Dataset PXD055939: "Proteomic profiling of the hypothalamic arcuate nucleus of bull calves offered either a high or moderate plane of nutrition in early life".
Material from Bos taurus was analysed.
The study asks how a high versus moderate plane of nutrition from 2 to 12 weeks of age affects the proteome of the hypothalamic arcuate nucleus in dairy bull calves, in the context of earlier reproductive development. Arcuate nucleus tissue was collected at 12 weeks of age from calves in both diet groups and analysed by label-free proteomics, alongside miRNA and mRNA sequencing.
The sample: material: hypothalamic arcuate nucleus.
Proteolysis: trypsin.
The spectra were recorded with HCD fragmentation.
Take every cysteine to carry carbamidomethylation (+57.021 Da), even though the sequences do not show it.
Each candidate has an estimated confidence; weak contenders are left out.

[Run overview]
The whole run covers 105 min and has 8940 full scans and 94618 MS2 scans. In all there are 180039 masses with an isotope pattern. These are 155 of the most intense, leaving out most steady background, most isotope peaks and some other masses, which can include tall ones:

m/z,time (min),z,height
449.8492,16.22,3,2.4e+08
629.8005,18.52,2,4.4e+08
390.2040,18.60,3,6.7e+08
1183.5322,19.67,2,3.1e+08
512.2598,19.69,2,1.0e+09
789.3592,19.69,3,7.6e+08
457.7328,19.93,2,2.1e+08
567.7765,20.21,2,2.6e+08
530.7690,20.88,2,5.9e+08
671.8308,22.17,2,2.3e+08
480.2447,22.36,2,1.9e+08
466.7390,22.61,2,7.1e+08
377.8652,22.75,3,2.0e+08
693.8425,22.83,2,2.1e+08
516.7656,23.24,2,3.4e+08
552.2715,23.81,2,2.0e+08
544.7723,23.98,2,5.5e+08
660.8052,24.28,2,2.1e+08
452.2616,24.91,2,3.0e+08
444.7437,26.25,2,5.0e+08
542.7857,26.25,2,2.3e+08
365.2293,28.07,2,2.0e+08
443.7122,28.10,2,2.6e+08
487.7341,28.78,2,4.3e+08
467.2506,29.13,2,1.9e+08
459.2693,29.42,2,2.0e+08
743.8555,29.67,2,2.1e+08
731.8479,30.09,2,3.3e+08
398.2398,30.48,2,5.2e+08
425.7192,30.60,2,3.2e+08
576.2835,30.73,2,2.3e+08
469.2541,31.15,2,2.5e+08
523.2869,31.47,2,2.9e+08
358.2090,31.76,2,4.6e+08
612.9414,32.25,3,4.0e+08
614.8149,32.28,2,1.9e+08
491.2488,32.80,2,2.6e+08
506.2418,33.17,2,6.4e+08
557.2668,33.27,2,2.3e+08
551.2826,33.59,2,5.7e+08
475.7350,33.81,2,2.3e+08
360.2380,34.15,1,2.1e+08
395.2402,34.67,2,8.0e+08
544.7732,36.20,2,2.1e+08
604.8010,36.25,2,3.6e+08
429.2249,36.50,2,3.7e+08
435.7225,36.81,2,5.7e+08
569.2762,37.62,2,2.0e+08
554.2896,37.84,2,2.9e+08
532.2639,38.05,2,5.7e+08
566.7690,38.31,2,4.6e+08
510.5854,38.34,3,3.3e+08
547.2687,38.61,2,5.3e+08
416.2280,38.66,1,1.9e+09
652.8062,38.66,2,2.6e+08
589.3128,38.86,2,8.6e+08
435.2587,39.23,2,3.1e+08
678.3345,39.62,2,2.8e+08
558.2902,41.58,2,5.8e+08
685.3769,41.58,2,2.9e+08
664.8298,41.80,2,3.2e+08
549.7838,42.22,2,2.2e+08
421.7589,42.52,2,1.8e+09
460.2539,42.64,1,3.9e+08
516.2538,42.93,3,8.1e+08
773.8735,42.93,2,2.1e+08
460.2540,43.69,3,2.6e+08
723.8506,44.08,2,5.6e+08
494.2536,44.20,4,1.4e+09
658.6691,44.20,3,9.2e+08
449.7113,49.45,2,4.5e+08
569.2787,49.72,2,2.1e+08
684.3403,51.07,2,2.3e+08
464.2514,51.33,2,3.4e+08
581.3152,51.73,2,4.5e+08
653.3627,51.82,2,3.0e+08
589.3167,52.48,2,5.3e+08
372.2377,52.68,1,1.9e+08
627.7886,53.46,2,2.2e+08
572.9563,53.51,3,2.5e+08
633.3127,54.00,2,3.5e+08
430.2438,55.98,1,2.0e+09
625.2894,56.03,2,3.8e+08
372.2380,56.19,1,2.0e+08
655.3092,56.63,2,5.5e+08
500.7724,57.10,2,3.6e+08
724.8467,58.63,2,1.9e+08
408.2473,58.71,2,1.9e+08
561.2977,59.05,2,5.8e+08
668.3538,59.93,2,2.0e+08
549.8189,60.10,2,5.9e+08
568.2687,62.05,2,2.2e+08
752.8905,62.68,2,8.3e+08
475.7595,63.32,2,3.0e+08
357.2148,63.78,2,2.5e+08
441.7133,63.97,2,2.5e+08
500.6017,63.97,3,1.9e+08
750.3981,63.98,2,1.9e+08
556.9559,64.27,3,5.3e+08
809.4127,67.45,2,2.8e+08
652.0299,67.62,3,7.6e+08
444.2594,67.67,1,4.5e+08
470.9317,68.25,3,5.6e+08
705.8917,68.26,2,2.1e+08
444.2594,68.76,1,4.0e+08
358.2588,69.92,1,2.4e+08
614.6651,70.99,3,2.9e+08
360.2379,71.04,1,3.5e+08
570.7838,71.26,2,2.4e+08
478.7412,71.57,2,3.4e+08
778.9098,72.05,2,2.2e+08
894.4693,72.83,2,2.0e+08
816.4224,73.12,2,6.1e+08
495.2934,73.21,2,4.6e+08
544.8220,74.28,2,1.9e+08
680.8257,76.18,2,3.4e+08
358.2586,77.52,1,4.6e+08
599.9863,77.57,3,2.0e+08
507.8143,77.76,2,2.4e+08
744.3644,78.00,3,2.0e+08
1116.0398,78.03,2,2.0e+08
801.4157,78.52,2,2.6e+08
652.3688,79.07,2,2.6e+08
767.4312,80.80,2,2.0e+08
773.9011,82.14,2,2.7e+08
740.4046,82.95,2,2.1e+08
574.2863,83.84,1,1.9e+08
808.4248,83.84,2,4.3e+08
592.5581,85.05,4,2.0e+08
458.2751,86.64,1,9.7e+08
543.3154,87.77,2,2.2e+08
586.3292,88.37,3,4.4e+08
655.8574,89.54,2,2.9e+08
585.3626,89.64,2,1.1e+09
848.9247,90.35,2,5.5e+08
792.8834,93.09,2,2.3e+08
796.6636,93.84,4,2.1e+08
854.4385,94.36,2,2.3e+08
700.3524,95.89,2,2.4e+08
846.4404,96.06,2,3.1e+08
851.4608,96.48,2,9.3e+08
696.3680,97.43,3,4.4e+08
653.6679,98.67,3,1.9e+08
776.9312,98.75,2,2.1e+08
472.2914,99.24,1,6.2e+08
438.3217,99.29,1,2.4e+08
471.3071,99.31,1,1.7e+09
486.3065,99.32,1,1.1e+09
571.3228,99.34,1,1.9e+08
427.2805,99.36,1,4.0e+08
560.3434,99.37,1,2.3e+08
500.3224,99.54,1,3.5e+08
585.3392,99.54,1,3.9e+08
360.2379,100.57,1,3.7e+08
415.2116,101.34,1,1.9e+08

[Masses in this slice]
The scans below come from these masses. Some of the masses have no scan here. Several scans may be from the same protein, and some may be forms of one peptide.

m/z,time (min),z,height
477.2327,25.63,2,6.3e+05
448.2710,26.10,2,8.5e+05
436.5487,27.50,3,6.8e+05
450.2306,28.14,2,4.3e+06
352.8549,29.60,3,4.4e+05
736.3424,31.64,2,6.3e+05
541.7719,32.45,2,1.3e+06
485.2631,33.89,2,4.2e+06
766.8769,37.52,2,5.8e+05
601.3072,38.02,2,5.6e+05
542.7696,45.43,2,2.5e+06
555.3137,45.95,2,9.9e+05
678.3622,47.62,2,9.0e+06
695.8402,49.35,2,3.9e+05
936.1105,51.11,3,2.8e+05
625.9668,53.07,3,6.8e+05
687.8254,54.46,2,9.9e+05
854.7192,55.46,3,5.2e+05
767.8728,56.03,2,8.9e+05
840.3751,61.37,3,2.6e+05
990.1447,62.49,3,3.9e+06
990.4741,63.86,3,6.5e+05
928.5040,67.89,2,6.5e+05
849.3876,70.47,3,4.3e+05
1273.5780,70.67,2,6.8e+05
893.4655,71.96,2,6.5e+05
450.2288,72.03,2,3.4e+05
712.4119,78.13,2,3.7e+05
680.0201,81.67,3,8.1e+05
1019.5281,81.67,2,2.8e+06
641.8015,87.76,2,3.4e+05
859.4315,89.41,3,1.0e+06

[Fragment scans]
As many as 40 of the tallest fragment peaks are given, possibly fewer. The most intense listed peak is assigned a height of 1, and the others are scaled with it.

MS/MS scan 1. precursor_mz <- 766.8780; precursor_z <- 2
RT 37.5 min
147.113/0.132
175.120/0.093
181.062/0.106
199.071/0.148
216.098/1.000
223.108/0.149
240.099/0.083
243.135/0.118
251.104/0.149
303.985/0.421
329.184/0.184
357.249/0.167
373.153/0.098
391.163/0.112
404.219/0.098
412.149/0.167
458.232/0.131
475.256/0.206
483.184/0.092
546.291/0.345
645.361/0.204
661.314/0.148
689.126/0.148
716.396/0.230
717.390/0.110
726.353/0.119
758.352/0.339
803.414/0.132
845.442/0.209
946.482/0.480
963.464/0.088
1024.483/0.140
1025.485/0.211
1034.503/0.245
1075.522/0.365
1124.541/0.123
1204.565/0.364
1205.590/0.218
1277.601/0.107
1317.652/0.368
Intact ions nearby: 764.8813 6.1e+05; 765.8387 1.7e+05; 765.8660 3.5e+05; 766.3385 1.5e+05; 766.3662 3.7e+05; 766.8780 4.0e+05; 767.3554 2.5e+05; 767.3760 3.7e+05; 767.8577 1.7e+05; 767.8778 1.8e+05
Peak identities:
147.113,y1 +K
404.219,y3 +QE
475.256,y4 +A
546.291,y5 +A
645.361,y6 +V
716.396,y7 +A
845.442,y8 +E
946.482,y9 +T
1075.522,y10 +E
1204.565,y11 +E
1317.652,y12 +L
216.098,b2 +SQ
329.184,b3 +L
458.232,b4 +E
199.071,b2-NH3
758.352,p-NH3++
243.135,internal-LE
Putative IDs:
#1 SQLEETEAVAAQEK (secure, 99%)

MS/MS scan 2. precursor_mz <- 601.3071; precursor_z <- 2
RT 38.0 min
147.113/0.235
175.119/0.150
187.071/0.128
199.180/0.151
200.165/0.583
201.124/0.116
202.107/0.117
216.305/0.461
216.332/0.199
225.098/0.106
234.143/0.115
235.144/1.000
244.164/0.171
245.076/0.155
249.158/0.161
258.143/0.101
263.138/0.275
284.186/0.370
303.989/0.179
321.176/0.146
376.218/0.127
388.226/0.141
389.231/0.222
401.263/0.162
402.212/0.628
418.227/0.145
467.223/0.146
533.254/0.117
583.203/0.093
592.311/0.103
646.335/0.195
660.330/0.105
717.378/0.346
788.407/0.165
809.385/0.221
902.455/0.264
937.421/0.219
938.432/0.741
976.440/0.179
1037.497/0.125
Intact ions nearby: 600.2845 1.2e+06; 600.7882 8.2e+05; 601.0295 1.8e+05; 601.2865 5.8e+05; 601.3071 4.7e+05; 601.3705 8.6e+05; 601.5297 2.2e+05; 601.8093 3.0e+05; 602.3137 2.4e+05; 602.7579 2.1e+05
Peak identities:
147.113,y1 +K
234.143,y2 +S
418.227,y4 +SP
533.254,y5 +D
646.335,y6 +L
717.378,y7 +A
788.407,y8 +A
902.455,y9 +N
187.071,b2 +EG
467.223,b5-H2O
1037.497,b11-H2O
592.311,p-H2O++
Putative IDs:
#1 EGINAALDSPSK (secure, 99%)

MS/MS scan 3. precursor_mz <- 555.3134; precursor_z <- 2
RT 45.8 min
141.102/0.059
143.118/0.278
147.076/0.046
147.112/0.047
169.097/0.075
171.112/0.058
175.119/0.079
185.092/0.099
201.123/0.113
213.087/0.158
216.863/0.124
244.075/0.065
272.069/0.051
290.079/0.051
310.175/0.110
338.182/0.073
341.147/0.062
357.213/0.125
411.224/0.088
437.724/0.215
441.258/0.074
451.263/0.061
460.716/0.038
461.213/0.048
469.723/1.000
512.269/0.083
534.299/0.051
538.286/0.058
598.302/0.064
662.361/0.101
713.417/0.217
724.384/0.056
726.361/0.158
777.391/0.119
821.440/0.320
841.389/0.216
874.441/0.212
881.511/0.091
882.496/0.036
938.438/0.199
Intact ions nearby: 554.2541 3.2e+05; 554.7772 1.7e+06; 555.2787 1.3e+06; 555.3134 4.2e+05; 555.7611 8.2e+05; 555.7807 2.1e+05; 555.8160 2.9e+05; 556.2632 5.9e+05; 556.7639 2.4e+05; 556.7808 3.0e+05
Peak identities:
147.112,y1 +K
713.417,y7
357.213,y7++
881.511,y9 +PA
441.258,y9++
201.123,a2
Putative IDs:
#1 EVPAPSALTPK (probable, 90%)

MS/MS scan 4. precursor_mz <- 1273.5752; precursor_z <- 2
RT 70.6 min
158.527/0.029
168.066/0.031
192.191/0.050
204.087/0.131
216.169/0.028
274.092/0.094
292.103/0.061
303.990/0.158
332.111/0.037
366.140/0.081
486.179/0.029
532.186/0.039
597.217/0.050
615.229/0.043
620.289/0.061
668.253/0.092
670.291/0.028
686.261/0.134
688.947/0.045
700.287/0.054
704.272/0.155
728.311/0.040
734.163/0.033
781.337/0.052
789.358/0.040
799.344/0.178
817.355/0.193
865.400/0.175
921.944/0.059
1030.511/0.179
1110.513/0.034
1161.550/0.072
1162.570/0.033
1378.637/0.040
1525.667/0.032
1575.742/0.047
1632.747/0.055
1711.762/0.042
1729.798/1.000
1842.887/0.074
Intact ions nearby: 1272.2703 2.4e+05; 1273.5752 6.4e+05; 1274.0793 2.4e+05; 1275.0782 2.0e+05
Peak identities:
620.289,y5
1030.511,y9
1161.550,y10 +M
1575.742,y14
1632.747,y15 +G
1729.798,y16 +P
865.400,y16++
1842.887,y17 +L
921.944,y17++
532.186,b5
704.272,b7 +TA
817.355,b8 +L
1711.762,y16-H2O
615.229,b6-H2O
686.261,b7-H2O
799.344,b8-H2O
789.358,a8
332.111,internal-TDD
Putative IDs:
#1 EATDDTALPGPTSEMPELASEEQK (probable, 90%)

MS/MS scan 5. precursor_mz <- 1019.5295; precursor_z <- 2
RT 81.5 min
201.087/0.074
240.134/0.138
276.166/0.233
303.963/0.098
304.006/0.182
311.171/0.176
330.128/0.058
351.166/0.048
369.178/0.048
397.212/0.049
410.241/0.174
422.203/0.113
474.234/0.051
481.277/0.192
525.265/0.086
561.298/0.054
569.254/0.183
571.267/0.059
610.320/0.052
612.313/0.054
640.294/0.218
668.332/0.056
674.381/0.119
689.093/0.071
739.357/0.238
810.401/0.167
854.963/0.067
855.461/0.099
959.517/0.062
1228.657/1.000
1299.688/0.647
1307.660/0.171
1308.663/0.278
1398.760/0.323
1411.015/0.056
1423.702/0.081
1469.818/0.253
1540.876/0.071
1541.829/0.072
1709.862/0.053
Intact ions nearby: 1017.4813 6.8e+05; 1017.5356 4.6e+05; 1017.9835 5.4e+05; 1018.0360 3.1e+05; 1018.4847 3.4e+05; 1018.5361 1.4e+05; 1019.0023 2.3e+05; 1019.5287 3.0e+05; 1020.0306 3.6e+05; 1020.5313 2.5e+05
Peak identities:
276.166,y2 +TR
561.298,y5 +GLD
674.381,y6 +L
959.517,y9 +GLD
1228.657,y12 +PAT
1299.688,y13 +A
1398.760,y14 +V
1469.818,y15 +A
854.963,y18++ +PAA
201.087,b2 +AE
330.128,b3 +E
569.254,b6 +PAA
640.294,b7 +A
739.357,b8 +V
810.401,b9 +A
240.134,internal-PAA
311.171,internal-PAAA
369.178,internal-EPAA
410.241,internal-PAAAV
481.277,internal-PAAAVA
855.461,y18++ M+1
Putative IDs:
#1 AEEPAAAVAPATGLDLGLDTR (secure, 99%)

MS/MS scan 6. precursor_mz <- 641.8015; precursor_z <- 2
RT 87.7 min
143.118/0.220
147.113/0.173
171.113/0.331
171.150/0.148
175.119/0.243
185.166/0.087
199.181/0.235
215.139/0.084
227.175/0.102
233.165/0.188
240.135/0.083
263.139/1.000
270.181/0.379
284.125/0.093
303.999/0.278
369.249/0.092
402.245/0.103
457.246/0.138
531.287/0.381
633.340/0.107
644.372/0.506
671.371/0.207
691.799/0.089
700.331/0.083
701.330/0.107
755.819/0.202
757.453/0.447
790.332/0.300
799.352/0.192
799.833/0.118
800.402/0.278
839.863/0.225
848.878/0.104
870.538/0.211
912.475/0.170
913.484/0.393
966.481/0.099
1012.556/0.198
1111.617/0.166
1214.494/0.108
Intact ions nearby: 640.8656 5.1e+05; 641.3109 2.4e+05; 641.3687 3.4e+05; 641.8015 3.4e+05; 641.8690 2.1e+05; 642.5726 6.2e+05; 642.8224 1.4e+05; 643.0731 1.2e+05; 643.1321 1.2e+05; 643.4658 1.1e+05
Peak identities: no ion series assigned
Putative IDs: no reliable match

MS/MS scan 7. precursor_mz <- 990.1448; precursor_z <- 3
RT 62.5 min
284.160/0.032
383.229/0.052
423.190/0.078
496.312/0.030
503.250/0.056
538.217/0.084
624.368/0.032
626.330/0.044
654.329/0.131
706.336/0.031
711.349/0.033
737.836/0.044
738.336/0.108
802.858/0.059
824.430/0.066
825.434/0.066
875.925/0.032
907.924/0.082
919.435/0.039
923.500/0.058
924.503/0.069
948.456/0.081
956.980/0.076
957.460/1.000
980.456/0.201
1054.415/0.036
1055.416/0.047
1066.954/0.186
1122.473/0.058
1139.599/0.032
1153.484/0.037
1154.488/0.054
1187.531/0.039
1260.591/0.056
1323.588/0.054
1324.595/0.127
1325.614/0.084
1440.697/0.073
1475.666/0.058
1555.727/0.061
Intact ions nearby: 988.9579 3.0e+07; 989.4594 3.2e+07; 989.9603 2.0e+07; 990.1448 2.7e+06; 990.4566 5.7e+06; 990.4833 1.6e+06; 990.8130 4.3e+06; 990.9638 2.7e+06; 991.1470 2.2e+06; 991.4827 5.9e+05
Peak identities:
1066.954,y20++
1187.531,y22++ +IQ
496.312,b5
706.336,y6-H2O
1122.473,y21-NH3++
Putative IDs:
#1 VIPSVVIQPASNNEGEGEHEGTVDAEYK (uncertain, 60%)

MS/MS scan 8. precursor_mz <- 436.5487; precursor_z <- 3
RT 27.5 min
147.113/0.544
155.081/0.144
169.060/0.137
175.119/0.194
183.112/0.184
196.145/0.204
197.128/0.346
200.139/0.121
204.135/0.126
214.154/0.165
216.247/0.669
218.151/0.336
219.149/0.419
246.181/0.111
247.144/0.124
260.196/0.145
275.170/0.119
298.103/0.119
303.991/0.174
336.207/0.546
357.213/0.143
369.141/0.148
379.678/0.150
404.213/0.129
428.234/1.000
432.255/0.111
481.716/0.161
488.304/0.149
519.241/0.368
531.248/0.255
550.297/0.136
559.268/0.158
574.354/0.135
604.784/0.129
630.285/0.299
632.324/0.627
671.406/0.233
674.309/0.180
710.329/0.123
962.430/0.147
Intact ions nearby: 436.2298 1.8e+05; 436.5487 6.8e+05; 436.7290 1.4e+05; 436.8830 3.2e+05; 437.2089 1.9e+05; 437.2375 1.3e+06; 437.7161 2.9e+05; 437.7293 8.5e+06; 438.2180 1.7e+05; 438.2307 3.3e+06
Peak identities:
147.113,y1 +K
218.151,y2 +A
559.268,y5 +PED
962.430,y8 +CDK
481.716,y8++
531.248,y9++ +V
604.784,y10++ +F
247.144,b2 +VF
200.139,y2-H2O
219.149,a2
Putative IDs:
#1 VFVCDKPEDAK (secure, 99%)

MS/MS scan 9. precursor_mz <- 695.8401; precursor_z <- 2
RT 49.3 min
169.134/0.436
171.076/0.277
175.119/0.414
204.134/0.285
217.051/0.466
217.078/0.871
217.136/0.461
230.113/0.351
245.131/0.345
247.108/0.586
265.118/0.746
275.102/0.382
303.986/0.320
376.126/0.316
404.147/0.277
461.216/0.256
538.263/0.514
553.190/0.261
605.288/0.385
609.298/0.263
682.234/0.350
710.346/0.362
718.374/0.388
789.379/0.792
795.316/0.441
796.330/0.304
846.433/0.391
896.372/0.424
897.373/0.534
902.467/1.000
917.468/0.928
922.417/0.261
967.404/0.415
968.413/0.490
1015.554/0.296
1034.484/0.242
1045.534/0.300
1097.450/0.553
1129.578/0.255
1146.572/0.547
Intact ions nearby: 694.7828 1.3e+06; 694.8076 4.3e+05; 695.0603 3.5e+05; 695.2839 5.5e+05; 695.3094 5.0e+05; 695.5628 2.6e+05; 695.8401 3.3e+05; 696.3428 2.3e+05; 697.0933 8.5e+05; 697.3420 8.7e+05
Peak identities:
175.119,y1 +R
789.379,y7
902.467,y8 +L
1015.554,y9 +I
1129.578,y10 +N
376.126,b3 +CTN
Putative IDs:
#1 CTNILNSNGELR (probable, 90%)

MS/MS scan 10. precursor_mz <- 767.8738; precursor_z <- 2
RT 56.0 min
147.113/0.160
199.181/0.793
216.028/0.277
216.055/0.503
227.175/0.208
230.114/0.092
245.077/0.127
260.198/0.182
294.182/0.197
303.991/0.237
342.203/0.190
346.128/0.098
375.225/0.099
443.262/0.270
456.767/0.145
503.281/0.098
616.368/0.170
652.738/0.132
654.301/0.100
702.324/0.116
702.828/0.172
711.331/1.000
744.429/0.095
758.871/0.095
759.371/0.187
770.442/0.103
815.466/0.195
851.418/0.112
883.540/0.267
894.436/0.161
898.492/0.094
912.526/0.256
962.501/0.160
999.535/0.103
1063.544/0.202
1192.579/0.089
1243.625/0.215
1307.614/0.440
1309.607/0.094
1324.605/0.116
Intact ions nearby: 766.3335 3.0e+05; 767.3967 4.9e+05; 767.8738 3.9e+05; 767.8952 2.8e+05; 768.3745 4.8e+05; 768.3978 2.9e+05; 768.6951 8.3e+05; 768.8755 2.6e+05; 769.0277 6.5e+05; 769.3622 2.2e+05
Peak identities:
147.113,y1 +K
294.182,y2 +F
851.418,y7
1324.605,y12
711.331,y13++ +P
702.324,y13-H2O++
758.871,p-H2O++
702.828,y13-H2O++ M+1
Putative IDs:
#1 IPGTSNNGLEEEFK (probable, 90%)

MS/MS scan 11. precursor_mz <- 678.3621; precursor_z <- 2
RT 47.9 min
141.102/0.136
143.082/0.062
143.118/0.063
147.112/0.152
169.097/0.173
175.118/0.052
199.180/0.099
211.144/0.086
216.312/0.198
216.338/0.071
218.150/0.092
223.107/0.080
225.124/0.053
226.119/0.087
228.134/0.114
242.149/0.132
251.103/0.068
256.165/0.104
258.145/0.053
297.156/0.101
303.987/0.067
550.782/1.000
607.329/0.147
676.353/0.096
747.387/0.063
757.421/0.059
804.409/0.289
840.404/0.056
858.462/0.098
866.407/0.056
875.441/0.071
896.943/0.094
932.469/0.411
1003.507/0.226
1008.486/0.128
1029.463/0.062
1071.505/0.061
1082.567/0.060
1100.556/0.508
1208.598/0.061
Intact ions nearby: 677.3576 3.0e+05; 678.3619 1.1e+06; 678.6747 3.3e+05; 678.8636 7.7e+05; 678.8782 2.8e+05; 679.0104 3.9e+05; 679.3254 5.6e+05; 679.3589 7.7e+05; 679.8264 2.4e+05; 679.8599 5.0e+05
Peak identities:
147.112,y1 +K
218.150,y2 +A
676.353,y6
747.387,y7 +A
804.409,y8 +G
875.441,y9 +A
932.469,y10 +G
1003.507,y11 +A
1100.556,y12 +P
550.782,y12++
607.329,y13++ +L
143.082,b2 +AA
256.165,b3 +L
141.102,internal-PA-CO
169.097,internal-PA
211.144,internal-LP
226.119,internal-PAG
297.156,internal-PAGA
Putative IDs:
#1 AALPAGAGASLEEAK (secure, 99%)

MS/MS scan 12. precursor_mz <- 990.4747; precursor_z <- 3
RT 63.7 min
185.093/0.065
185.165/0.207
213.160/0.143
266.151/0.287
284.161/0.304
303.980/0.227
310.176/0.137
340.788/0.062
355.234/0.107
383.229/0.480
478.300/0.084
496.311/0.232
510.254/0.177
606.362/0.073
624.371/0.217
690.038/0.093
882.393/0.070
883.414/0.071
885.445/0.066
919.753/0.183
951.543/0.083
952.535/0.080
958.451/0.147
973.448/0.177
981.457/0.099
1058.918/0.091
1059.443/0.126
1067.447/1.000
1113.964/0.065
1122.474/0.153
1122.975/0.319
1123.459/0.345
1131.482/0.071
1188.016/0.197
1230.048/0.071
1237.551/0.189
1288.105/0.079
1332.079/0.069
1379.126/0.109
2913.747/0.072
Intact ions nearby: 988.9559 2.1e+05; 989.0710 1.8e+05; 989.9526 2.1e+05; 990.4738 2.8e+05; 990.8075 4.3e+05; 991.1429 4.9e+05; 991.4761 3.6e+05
Peak identities:
310.176,y2 +YK
510.254,y4 +AE
1067.447,y20++
1131.482,y21++ +Q
1188.016,y22++ +I
1237.551,y23++ +V
1379.126,y26++ +PSV
919.753,y26+++
213.160,b2 +VI
496.311,b5 +PSV
1122.474,y21-H2O++
478.300,b5-H2O
185.165,a2
185.093,internal-PS
266.151,internal-PSV-H2O
284.161,internal-PSV
383.229,internal-PSVV
624.371,internal-PSVVIQ
1122.975,y21-H2O++ M+1
Putative IDs:
#1 VIPSVVIQPASNN[+0.9840]EGEGEHEGTVDAEYK (outside chance, 30%)
#2 VIPSVVIQPASN[+0.9840]NEGEGEHEGTVDAEYK (outside chance, 25%)

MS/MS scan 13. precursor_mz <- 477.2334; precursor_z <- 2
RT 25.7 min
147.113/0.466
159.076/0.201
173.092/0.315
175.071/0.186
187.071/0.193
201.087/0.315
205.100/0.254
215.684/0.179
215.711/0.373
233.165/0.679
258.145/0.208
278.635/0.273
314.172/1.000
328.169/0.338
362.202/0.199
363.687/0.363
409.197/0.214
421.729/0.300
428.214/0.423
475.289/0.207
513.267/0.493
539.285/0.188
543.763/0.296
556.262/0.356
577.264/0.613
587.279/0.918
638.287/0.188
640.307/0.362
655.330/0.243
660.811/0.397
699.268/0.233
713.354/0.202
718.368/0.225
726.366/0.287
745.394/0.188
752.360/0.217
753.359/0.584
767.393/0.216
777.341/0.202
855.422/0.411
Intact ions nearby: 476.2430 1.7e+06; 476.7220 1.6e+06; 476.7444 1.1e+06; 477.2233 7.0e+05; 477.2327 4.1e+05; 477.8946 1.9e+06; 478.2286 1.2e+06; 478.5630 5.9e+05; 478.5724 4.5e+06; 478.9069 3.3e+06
Peak identities:
147.113,y1 +K
539.285,y5
767.393,y7 +DI
187.071,b2 +GE
258.145,y3-NH3
159.076,a2
Putative IDs:
#1 GEDIYTAGK (probable, 90%)

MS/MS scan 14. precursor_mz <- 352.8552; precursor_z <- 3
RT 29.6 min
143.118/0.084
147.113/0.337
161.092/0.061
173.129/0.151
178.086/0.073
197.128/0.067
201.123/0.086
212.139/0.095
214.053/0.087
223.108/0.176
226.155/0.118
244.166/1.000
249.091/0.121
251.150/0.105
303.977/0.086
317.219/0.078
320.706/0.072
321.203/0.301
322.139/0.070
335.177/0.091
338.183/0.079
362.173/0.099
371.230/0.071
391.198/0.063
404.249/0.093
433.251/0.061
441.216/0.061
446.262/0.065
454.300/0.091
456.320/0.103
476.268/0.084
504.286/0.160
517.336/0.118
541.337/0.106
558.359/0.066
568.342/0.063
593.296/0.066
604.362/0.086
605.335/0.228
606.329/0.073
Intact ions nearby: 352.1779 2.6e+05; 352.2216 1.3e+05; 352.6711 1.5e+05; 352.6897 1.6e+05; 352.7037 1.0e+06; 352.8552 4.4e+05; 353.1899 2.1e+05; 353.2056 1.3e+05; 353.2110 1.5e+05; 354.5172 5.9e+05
Peak identities:
147.113,y1 +K
317.219,y3 +AV
446.262,y4 +E
251.150,b2 +LH
338.183,b3 +S
433.251,b4-H2O
Putative IDs:
#1 LHSLCEAVK (secure, 99%)

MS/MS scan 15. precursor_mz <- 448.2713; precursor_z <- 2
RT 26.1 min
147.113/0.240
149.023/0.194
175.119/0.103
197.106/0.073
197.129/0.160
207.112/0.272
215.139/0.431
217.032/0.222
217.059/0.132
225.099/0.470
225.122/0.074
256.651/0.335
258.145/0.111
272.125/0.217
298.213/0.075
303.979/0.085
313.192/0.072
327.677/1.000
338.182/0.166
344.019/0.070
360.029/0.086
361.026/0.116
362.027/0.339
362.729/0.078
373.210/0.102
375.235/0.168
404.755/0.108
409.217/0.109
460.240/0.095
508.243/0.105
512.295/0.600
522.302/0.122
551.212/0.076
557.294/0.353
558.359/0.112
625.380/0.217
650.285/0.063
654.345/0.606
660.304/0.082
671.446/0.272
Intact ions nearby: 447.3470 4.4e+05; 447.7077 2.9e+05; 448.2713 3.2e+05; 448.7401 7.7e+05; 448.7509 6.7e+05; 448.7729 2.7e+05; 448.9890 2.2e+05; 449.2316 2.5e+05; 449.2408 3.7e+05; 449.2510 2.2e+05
Peak identities:
147.113,y1 +K
558.359,y5
671.446,y6 +L
404.755,y7++ +H
225.099,b2 +SH
338.182,b3 +L
409.217,b4 +A
522.302,b5 +I
258.145,y2-NH3
197.106,a2
298.213,internal-LAI
Putative IDs:
#1 SHLAIVQK (secure, 99%)
Probable second peptide in the scan: GDVIHVTR [z=2] - y1 175.119, b3 272.125, y3 375.235, y4 512.295, y5 625.380

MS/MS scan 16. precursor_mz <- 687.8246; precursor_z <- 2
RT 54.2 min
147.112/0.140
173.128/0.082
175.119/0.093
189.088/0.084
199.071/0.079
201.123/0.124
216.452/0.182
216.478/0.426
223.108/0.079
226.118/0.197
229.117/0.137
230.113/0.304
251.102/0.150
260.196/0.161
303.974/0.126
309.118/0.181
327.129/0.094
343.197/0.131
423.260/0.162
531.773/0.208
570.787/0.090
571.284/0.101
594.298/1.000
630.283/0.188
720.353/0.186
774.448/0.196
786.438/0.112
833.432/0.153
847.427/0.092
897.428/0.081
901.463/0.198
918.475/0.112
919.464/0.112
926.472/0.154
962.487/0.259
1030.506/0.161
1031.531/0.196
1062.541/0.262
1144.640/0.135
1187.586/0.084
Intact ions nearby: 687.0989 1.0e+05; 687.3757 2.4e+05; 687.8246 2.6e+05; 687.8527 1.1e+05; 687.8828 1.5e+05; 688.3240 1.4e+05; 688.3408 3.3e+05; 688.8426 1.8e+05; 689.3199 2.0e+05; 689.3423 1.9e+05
Peak identities:
147.112,y1 +K
260.196,y2 +L
423.260,y3 +Y
786.438,y6 +SYI
901.463,y7 +D
1030.506,y8 +E
570.787,y9-H2O++
199.071,b2-H2O
327.129,b3-H2O
189.088,a2
571.284,y9-H2O++ M+1
Putative IDs:
#1 ESQEDSYIYLK (secure, 99%)

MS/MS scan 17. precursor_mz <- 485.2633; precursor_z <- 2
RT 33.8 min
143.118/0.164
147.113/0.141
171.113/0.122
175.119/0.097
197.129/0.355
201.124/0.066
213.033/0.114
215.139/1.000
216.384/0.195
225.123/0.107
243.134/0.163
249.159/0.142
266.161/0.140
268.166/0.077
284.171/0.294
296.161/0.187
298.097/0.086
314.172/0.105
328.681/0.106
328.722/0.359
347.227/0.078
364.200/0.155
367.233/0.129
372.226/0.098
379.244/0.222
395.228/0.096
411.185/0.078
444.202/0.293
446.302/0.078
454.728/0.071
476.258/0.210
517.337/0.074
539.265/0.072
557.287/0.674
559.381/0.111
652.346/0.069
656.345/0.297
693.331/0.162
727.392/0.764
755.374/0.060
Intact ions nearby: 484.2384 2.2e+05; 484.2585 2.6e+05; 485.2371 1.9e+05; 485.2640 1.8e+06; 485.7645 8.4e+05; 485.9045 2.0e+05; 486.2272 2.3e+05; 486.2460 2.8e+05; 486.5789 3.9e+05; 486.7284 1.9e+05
Peak identities:
147.113,y1 +K
284.171,y2 +H
444.202,y3 +C
557.287,y4 +L
328.681,y5++ +V
727.392,y6 +A
364.200,y6++
243.134,b2 +EI
314.172,b3 +A
266.161,y2-H2O
225.123,b2-H2O
296.161,b3-H2O
395.228,b4-H2O
215.139,a2
476.258,p-H2O++
143.118,internal-AV-CO
171.113,internal-AV
298.097,internal-CH
Putative IDs:
#1 EIAVLCHK (secure, 99%)

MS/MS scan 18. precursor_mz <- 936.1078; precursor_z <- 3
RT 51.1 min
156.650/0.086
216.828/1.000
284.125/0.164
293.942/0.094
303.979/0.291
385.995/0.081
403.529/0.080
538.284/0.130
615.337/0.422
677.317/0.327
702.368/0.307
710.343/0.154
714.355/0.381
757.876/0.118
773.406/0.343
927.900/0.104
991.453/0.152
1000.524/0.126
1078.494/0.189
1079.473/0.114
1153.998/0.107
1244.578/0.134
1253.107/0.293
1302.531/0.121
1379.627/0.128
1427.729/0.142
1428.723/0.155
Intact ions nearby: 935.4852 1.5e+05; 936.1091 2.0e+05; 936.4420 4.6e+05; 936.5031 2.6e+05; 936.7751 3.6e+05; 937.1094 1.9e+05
Peak identities:
615.337,y5
702.368,y6 +S
773.406,y7 +A
1000.524,y9 +NL
1427.729,y13
714.355,y13++
757.876,y14++ +S
1253.107,y23++
1379.627,b13
1244.578,y23-NH3++
284.125,b3-H2O
1428.723,y13 M+1
Putative IDs:
#1 DSVPVQGHQSQESPNSENLASPLEEK (probable, 90%)

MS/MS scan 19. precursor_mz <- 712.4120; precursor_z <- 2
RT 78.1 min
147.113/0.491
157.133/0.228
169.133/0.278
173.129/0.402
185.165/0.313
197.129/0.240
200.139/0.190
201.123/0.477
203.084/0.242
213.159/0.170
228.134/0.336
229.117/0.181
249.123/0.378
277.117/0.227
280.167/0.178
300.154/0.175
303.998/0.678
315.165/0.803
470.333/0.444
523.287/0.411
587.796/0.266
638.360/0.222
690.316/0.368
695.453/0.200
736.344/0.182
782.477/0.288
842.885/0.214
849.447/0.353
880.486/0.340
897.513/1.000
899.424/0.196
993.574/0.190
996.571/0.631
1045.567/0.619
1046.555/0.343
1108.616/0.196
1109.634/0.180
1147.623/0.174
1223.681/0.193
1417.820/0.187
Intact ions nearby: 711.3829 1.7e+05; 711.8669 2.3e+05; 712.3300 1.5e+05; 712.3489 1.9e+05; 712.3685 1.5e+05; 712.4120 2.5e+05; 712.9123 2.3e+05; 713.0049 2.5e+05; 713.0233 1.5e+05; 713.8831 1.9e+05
Peak identities:
147.113,y1 +K
470.333,y4 +PLL
695.453,y6 +PQ
782.477,y7 +S
897.513,y8 +D
996.571,y9 +V
201.123,b2 +SL
315.165,b3 +N
880.486,y8-NH3
173.129,a2
Putative IDs:
#1 SLNLVDSPQPLLK (secure, 99%)

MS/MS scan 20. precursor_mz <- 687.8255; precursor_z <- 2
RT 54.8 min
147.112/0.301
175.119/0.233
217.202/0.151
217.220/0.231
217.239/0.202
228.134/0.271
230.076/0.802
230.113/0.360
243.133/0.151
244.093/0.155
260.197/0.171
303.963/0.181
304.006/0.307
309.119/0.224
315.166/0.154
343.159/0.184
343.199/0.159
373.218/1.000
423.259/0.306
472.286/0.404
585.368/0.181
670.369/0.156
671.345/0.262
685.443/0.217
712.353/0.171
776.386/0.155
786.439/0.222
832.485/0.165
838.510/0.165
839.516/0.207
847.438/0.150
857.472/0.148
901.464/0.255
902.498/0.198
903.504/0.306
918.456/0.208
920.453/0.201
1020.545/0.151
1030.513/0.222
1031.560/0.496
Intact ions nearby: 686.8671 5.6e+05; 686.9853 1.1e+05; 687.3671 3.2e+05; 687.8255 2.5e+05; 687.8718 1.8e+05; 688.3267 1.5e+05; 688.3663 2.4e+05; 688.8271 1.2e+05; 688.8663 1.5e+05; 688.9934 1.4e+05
The same precursor as scan 16. Recurring here: that scan's y1, y2, y3, y6, y7 and y8.
Peak identities:
147.112,y1 +K
260.197,y2 +L
423.259,y3 +Y
786.439,y6 +SYI
901.464,y7 +D
1030.513,y8 +E
Putative IDs:
#1 ESQEDSYIYLK (probable, 90%)
Probable second peptide in the scan: DNIQAM[+15.9949]VIVPTR [z=2] - y1 175.119, b2 230.076, b3 343.159, y3 373.218, y4 472.286, y5 585.368

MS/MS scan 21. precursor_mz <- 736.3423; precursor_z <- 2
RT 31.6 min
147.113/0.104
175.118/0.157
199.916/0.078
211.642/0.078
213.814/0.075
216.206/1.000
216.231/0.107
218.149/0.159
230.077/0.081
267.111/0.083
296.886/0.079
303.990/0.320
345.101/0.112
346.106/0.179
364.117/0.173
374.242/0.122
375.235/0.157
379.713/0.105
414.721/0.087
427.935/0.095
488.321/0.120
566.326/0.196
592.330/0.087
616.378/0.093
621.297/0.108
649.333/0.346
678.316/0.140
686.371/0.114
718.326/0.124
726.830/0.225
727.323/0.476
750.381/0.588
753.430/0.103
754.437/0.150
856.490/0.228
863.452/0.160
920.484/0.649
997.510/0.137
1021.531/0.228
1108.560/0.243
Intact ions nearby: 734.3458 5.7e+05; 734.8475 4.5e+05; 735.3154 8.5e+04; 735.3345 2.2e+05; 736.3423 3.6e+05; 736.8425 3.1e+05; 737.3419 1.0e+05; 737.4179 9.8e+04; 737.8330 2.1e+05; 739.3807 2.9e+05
Peak identities:
147.113,y1 +K
218.149,y2 +A
374.242,y4 +GV
649.333,y7 +GAM[+15.9949]
750.381,y8 +T
920.484,y10 +GL
1021.531,y11 +T
1108.560,y12 +S
364.117,b3 +DTM[+15.9949]
856.490,y10-CH4SO
346.106,b3-H2O
Putative IDs:
#1 DTM[+15.9949]STGLTGAM[+15.9949]GVAK (secure, 99%)

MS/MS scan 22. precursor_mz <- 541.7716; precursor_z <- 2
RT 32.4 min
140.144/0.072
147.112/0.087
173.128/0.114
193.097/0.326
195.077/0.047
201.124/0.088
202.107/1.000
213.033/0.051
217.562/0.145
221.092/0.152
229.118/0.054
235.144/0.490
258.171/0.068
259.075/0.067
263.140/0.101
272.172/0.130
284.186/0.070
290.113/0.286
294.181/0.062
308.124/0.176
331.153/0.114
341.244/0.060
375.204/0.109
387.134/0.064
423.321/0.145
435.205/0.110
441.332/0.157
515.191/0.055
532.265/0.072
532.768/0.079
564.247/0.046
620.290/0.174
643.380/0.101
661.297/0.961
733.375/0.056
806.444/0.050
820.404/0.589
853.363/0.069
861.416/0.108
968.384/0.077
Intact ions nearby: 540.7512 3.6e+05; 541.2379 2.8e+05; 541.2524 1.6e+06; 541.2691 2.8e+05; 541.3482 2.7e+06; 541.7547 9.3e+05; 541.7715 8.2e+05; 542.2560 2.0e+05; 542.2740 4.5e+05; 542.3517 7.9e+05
Peak identities:
147.112,y1 +K
620.290,y6
733.375,y7 +L
820.404,y8 +S
263.140,b2 +YV
235.144,a2
532.768,p-H2O++
Putative IDs:
#1 YVSLGSEAEK (probable, 90%)
Probable second peptide in the scan: GYSIPECQK [z=2] - b2 221.092, b3 308.124, y3 435.205, y4 564.247, y5 661.297, y7 861.416

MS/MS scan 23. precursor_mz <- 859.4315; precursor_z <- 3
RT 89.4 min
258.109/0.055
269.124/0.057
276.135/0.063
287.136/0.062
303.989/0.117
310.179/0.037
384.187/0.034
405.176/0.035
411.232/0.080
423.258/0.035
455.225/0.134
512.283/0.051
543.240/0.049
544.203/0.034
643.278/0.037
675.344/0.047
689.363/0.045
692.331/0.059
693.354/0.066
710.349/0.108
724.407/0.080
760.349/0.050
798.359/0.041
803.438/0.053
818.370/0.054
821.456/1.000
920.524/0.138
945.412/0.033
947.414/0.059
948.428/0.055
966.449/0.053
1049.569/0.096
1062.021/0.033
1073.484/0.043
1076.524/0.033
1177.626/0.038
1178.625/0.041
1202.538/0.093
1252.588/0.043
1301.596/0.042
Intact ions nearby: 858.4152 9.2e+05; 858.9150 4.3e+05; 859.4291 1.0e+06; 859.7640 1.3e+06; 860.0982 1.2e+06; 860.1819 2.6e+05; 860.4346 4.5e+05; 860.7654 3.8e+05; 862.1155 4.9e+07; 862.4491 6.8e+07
Peak identities:
310.179,y2 +YK
423.258,y3 +L
724.407,y6 +PGF
821.456,y7 +P
411.232,y7++
920.524,y8 +V
1049.569,y9 +E
1177.626,y10 +Q
287.136,b3 +ASQ
384.187,b4 +P
455.225,b5 +A
710.349,b8 +PSA
1252.588,b14
689.363,y12-H2O++
269.124,b3-H2O
692.331,b8-H2O
948.428,b11-NH3
258.109,internal-QE
276.135,internal-FQ
405.176,internal-FQE
512.283,internal-PPGFL
543.240,internal-PSASEA
1178.625,y10 M+1
Putative IDs:
#1 ASQPAPSAPSASEAFQEVPPGFLYK (secure, 99%)

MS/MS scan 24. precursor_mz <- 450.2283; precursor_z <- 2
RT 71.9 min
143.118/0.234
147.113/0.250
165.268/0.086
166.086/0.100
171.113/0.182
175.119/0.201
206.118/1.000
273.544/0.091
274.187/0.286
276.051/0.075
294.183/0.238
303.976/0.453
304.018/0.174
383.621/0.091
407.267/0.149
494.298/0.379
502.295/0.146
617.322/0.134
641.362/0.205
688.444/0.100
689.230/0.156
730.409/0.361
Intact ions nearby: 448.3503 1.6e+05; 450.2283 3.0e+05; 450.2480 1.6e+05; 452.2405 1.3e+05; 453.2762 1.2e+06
Peak identities:
147.113,y1 +K
294.183,y2 +F
407.267,y3 +L
494.298,y4 +S
641.362,y5 +F
Putative IDs:
#1 EEFSLFK (secure, 99%)

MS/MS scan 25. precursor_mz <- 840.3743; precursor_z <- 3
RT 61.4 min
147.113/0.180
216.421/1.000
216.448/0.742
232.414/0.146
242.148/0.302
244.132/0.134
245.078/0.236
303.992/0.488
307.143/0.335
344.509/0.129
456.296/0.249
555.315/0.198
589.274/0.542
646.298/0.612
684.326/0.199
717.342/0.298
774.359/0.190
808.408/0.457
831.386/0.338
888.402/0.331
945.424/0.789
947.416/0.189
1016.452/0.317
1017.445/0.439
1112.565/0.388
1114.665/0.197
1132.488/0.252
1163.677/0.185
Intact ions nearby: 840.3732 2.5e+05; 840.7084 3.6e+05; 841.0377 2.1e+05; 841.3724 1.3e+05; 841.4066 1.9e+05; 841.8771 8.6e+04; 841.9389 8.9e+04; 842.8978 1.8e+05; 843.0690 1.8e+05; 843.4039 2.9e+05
Peak identities:
147.113,y1 +K
307.143,y2 +C
589.274,y6
646.298,y7 +G
717.342,y8 +A
774.359,y9 +G
831.386,y10 +G
888.402,y11 +G
945.424,y12 +G
1016.452,y13 +A
242.148,b2 +LQ
555.315,b5 +EAL
1017.445,b9
245.078,internal-ED
Putative IDs:
#1 LQEALDAEM[+15.9949]LEDEAGGGGAGPGGACK (secure, 99%)

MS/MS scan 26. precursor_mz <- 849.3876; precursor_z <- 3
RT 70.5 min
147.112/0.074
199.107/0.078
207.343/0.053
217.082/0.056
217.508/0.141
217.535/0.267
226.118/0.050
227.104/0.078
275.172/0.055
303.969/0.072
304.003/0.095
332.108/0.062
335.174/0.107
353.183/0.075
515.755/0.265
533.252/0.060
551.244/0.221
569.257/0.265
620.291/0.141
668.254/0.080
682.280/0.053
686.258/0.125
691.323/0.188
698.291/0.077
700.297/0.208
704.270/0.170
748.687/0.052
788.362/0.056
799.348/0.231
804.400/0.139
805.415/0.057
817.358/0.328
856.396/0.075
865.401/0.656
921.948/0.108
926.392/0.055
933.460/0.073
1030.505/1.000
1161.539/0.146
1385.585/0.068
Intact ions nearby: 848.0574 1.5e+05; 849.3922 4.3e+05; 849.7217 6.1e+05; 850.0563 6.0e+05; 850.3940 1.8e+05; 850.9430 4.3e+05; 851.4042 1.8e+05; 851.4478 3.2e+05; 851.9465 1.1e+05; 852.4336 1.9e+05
Same neutral mass as scan 4, at another charge and at about the same time. The peaks in common include that scan's b7, b8, y5, y9, y10, y16++ and y17++.
Peak identities:
147.112,y1 +K
275.172,y2 +Q
533.252,y4 +EE
620.291,y5 +S
691.323,y6 +A
804.400,y7 +L
933.460,y8 +E
1030.505,y9 +P
515.755,y9++
1161.539,y10 +M
788.362,y14++
865.401,y16++ +PG
921.948,y17++ +L
704.270,b7
817.358,b8 +L
1385.585,b14
856.396,y16-H2O++
686.258,b7-H2O
799.348,b8-H2O
199.107,internal-PT
217.082,internal-TD
227.104,internal-PE
332.108,internal-TDD
353.183,internal-PGPT
569.257,internal-PGPTSE
Putative IDs:
#1 EATDDTALPGPTSEMPELASEEQK (secure, 99%)

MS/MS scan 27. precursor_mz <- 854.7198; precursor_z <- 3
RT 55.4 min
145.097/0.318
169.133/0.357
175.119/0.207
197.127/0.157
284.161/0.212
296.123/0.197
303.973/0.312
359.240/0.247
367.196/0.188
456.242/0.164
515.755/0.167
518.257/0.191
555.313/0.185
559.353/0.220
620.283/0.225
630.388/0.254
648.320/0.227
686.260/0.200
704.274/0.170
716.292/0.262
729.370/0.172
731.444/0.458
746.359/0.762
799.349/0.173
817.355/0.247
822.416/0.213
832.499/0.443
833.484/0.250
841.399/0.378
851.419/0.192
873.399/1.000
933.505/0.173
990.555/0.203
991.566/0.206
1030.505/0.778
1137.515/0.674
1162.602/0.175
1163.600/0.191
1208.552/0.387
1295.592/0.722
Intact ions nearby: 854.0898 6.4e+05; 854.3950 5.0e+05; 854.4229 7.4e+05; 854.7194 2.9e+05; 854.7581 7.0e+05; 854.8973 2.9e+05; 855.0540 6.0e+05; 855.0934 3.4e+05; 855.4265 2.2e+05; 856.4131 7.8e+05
Compared with scan 26, this peptide measures about 16.00 Da heavier. The peaks in common include scan 26's b7, b8, y5, y9 and y9++. Moved by the same mass, divided by the ion's charge: that scan's y16++ to 873.399.
Peak identities:
620.283,y5
1030.505,y9
515.755,y9++
873.399,y16++
704.274,b7
817.355,b8 +L
841.399,y16-CH4SO++
686.260,b7-H2O
799.349,b8-H2O
Putative IDs:
#1 EATDDTALPGPTSEM[+15.9949]PELASEEQK (uncertain, 60%)

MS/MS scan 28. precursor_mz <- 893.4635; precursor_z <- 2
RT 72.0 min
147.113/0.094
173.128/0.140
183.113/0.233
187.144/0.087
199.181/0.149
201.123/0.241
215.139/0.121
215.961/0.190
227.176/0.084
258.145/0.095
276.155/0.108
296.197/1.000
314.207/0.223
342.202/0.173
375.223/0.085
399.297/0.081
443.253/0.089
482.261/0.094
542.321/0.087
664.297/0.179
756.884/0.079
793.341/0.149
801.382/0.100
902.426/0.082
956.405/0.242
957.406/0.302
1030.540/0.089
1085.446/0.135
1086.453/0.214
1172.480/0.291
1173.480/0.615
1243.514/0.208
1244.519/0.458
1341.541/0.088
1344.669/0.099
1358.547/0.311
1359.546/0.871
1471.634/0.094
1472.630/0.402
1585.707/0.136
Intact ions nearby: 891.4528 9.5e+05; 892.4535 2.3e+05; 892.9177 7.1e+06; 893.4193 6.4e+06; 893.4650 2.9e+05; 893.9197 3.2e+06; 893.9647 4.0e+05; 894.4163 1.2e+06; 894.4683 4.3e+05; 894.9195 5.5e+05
Peak identities:
147.113,y1 +K
1030.540,y10
1344.669,y13 +ANE
201.123,y2-NH3
314.207,y3-NH3
542.321,y5-NH3
Putative IDs:
#1 ASIGIANESGETPLDIAK (uncertain, 60%)
Probable second peptide in the scan: VTLLDASEYECEVEK [z=2] - y2 276.155, y3 375.223, y5 664.297, y6 793.341, y7 956.405, y8 1085.446, y9 1172.480, y10 1243.514, y11 1358.547, y12 1471.634

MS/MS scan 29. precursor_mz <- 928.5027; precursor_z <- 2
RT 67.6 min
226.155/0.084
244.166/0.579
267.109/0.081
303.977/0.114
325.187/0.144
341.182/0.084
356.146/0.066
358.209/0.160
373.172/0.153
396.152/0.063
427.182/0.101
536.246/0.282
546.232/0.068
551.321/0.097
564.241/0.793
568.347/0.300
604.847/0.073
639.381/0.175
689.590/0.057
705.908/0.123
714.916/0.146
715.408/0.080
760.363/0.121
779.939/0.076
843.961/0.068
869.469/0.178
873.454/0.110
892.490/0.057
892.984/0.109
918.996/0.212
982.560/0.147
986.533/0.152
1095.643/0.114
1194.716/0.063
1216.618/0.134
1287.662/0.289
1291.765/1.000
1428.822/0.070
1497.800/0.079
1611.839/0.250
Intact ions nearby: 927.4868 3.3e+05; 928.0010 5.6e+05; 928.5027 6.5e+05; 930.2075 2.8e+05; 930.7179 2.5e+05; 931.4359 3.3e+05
Peak identities: no ion series assigned
Putative IDs: unknown

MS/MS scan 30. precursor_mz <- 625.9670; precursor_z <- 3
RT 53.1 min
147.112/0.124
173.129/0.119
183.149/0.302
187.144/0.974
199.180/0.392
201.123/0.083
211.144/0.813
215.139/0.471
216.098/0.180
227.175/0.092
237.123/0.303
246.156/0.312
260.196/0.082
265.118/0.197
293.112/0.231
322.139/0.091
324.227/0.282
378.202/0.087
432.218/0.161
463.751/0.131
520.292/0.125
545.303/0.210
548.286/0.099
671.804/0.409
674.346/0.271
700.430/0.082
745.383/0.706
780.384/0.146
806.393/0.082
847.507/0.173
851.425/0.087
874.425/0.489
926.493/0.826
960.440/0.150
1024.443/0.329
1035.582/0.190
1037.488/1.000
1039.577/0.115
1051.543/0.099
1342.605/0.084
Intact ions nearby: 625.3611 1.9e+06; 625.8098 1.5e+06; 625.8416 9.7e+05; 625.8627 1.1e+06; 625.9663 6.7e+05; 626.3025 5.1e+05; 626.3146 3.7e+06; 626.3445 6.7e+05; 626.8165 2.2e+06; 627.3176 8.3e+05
Peak identities:
1342.605,y12
671.804,y12++
806.393,y15++ +GLV
265.118,b2 +TY
322.139,b3 +G
237.123,a2
Putative IDs:
#1 TYGLVPAAGEHYTPEDR (uncertain, 60%)
Probable second peptide in the scan: TLYEAELADAR [z=2] - b2 215.139, y2 246.156, b3 378.202, y4 432.218, y5 545.303, y6 674.346, y7 745.383, y8 874.425, y9 1037.488

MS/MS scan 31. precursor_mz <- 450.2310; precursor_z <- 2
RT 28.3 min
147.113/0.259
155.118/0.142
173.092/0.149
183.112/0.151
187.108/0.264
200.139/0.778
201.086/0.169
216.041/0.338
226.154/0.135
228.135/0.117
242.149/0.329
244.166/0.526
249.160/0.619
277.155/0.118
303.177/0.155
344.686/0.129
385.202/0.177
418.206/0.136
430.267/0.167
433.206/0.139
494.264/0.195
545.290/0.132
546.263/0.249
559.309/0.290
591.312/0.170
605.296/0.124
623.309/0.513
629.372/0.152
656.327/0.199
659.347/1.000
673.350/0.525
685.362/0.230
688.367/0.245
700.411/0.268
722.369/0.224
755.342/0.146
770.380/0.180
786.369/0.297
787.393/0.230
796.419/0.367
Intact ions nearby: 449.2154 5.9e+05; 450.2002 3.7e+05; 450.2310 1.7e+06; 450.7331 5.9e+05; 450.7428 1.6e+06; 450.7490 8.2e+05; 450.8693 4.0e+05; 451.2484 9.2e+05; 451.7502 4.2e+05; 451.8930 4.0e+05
Peak identities:
147.113,y1 +K
494.264,y4 +VM[+15.9949]T
623.309,y5 +E
786.369,y6 +Y
277.155,b2 +LY
430.267,y4-CH4SO
559.309,y5-CH4SO
605.296,y5-H2O
722.369,y6-CH4SO
249.160,a2
Putative IDs:
#1 LYEVM[+15.9949]TK (secure, 99%)

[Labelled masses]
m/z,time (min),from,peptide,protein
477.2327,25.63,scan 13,GEDIYTAGK,MELTF
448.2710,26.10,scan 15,SHLAIVQK,CNNM3
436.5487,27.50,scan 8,VFVCDKPEDAK,CLMN
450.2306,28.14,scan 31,LYEVM[+15.9949]TK,AMPH
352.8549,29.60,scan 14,LHSLCEAVK,ASAP2
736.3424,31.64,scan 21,DTM[+15.9949]STGLTGAM[+15.9949]GVAK,PLIN4
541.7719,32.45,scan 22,YVSLGSEAEK,LNPEP
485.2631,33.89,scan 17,EIAVLCHK,AMPH
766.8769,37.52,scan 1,SQLEETEAVAAQEK,AMPH
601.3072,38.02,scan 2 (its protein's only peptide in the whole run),EGINAALDSPSK,BRAP (rests on one peptide)
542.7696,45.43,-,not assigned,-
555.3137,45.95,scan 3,EVPAPSALTPK,ATP2B3
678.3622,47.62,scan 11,AALPAGAGASLEEAK,AMPH
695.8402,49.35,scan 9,CTNILNSNGELR,ATP2B3
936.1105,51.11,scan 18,DSVPVQGHQSQESPNSENLASPLEEK,CLMN
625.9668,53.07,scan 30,TYGLVPAAGEHYTPEDR (uncertain),"MELTF, if the peptide is right"
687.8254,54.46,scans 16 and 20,ESQEDSYIYLK,CALCR
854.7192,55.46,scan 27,EATDDTALPGPTSEM[+15.9949]PELASEEQK (uncertain),"AMPH, if the peptide is right"
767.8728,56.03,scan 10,IPGTSNNGLEEEFK,PTPRA
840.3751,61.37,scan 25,LQEALDAEM[+15.9949]LEDEAGGGGAGPGGACK,HNRNPUL2
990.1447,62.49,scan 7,VIPSVVIQPASNNEGEGEHEGTVDAEYK (uncertain),"AMPH, if the peptide is right"
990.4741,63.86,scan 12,VIPSVVIQPASNN[+0.9840]EGEGEHEGTVDAEYK (only a guess),"AMPH, if the peptide is right"
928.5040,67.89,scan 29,not assigned,-
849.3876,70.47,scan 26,EATDDTALPGPTSEMPELASEEQK,AMPH
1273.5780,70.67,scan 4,EATDDTALPGPTSEMPELASEEQK,AMPH
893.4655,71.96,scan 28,ASIGIANESGETPLDIAK (uncertain),"ASAP2, if the peptide is right"
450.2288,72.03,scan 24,EEFSLFK,CNNM3
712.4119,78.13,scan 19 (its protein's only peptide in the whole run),SLNLVDSPQPLLK,PHKA2 (rests on one peptide)
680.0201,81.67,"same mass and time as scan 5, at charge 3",AEEPAAAVAPATGLDLGLDTR,AMPH
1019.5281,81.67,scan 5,AEEPAAAVAPATGLDLGLDTR,AMPH
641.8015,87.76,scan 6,not assigned,-
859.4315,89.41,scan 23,ASQPAPSAPSASEAFQEVPPGFLYK,AMPH

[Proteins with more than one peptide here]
- Scans 1, 4, 5, 11, 17, 23, 26 and 31: 7 peptides of Amphiphysin (AMPH, A0A3Q1MHL4). These scans cover residues 277-291, 492-512, 552-566, 580-593, 622-645 and 649-673 of its 742 residues. Scans 7, 12 and 27 may belong here too.
- Scans 3 and 9: 2 peptides of Calcium-transporting ATPase (ATP2B3, F1MS16). These scans cover residues 497-507 and 609-620 of its 1220 residues.
- Scans 8 and 18: 2 peptides of Calmin (CLMN, A0A3Q1M7W6). These scans cover residues 403-413 and 885-910 of its 1089 residues.
- Scans 15 and 24: 2 peptides of Metal transporter (CNNM3, F1N293). These scans cover residues 456-463 and 521-527 of its 773 residues.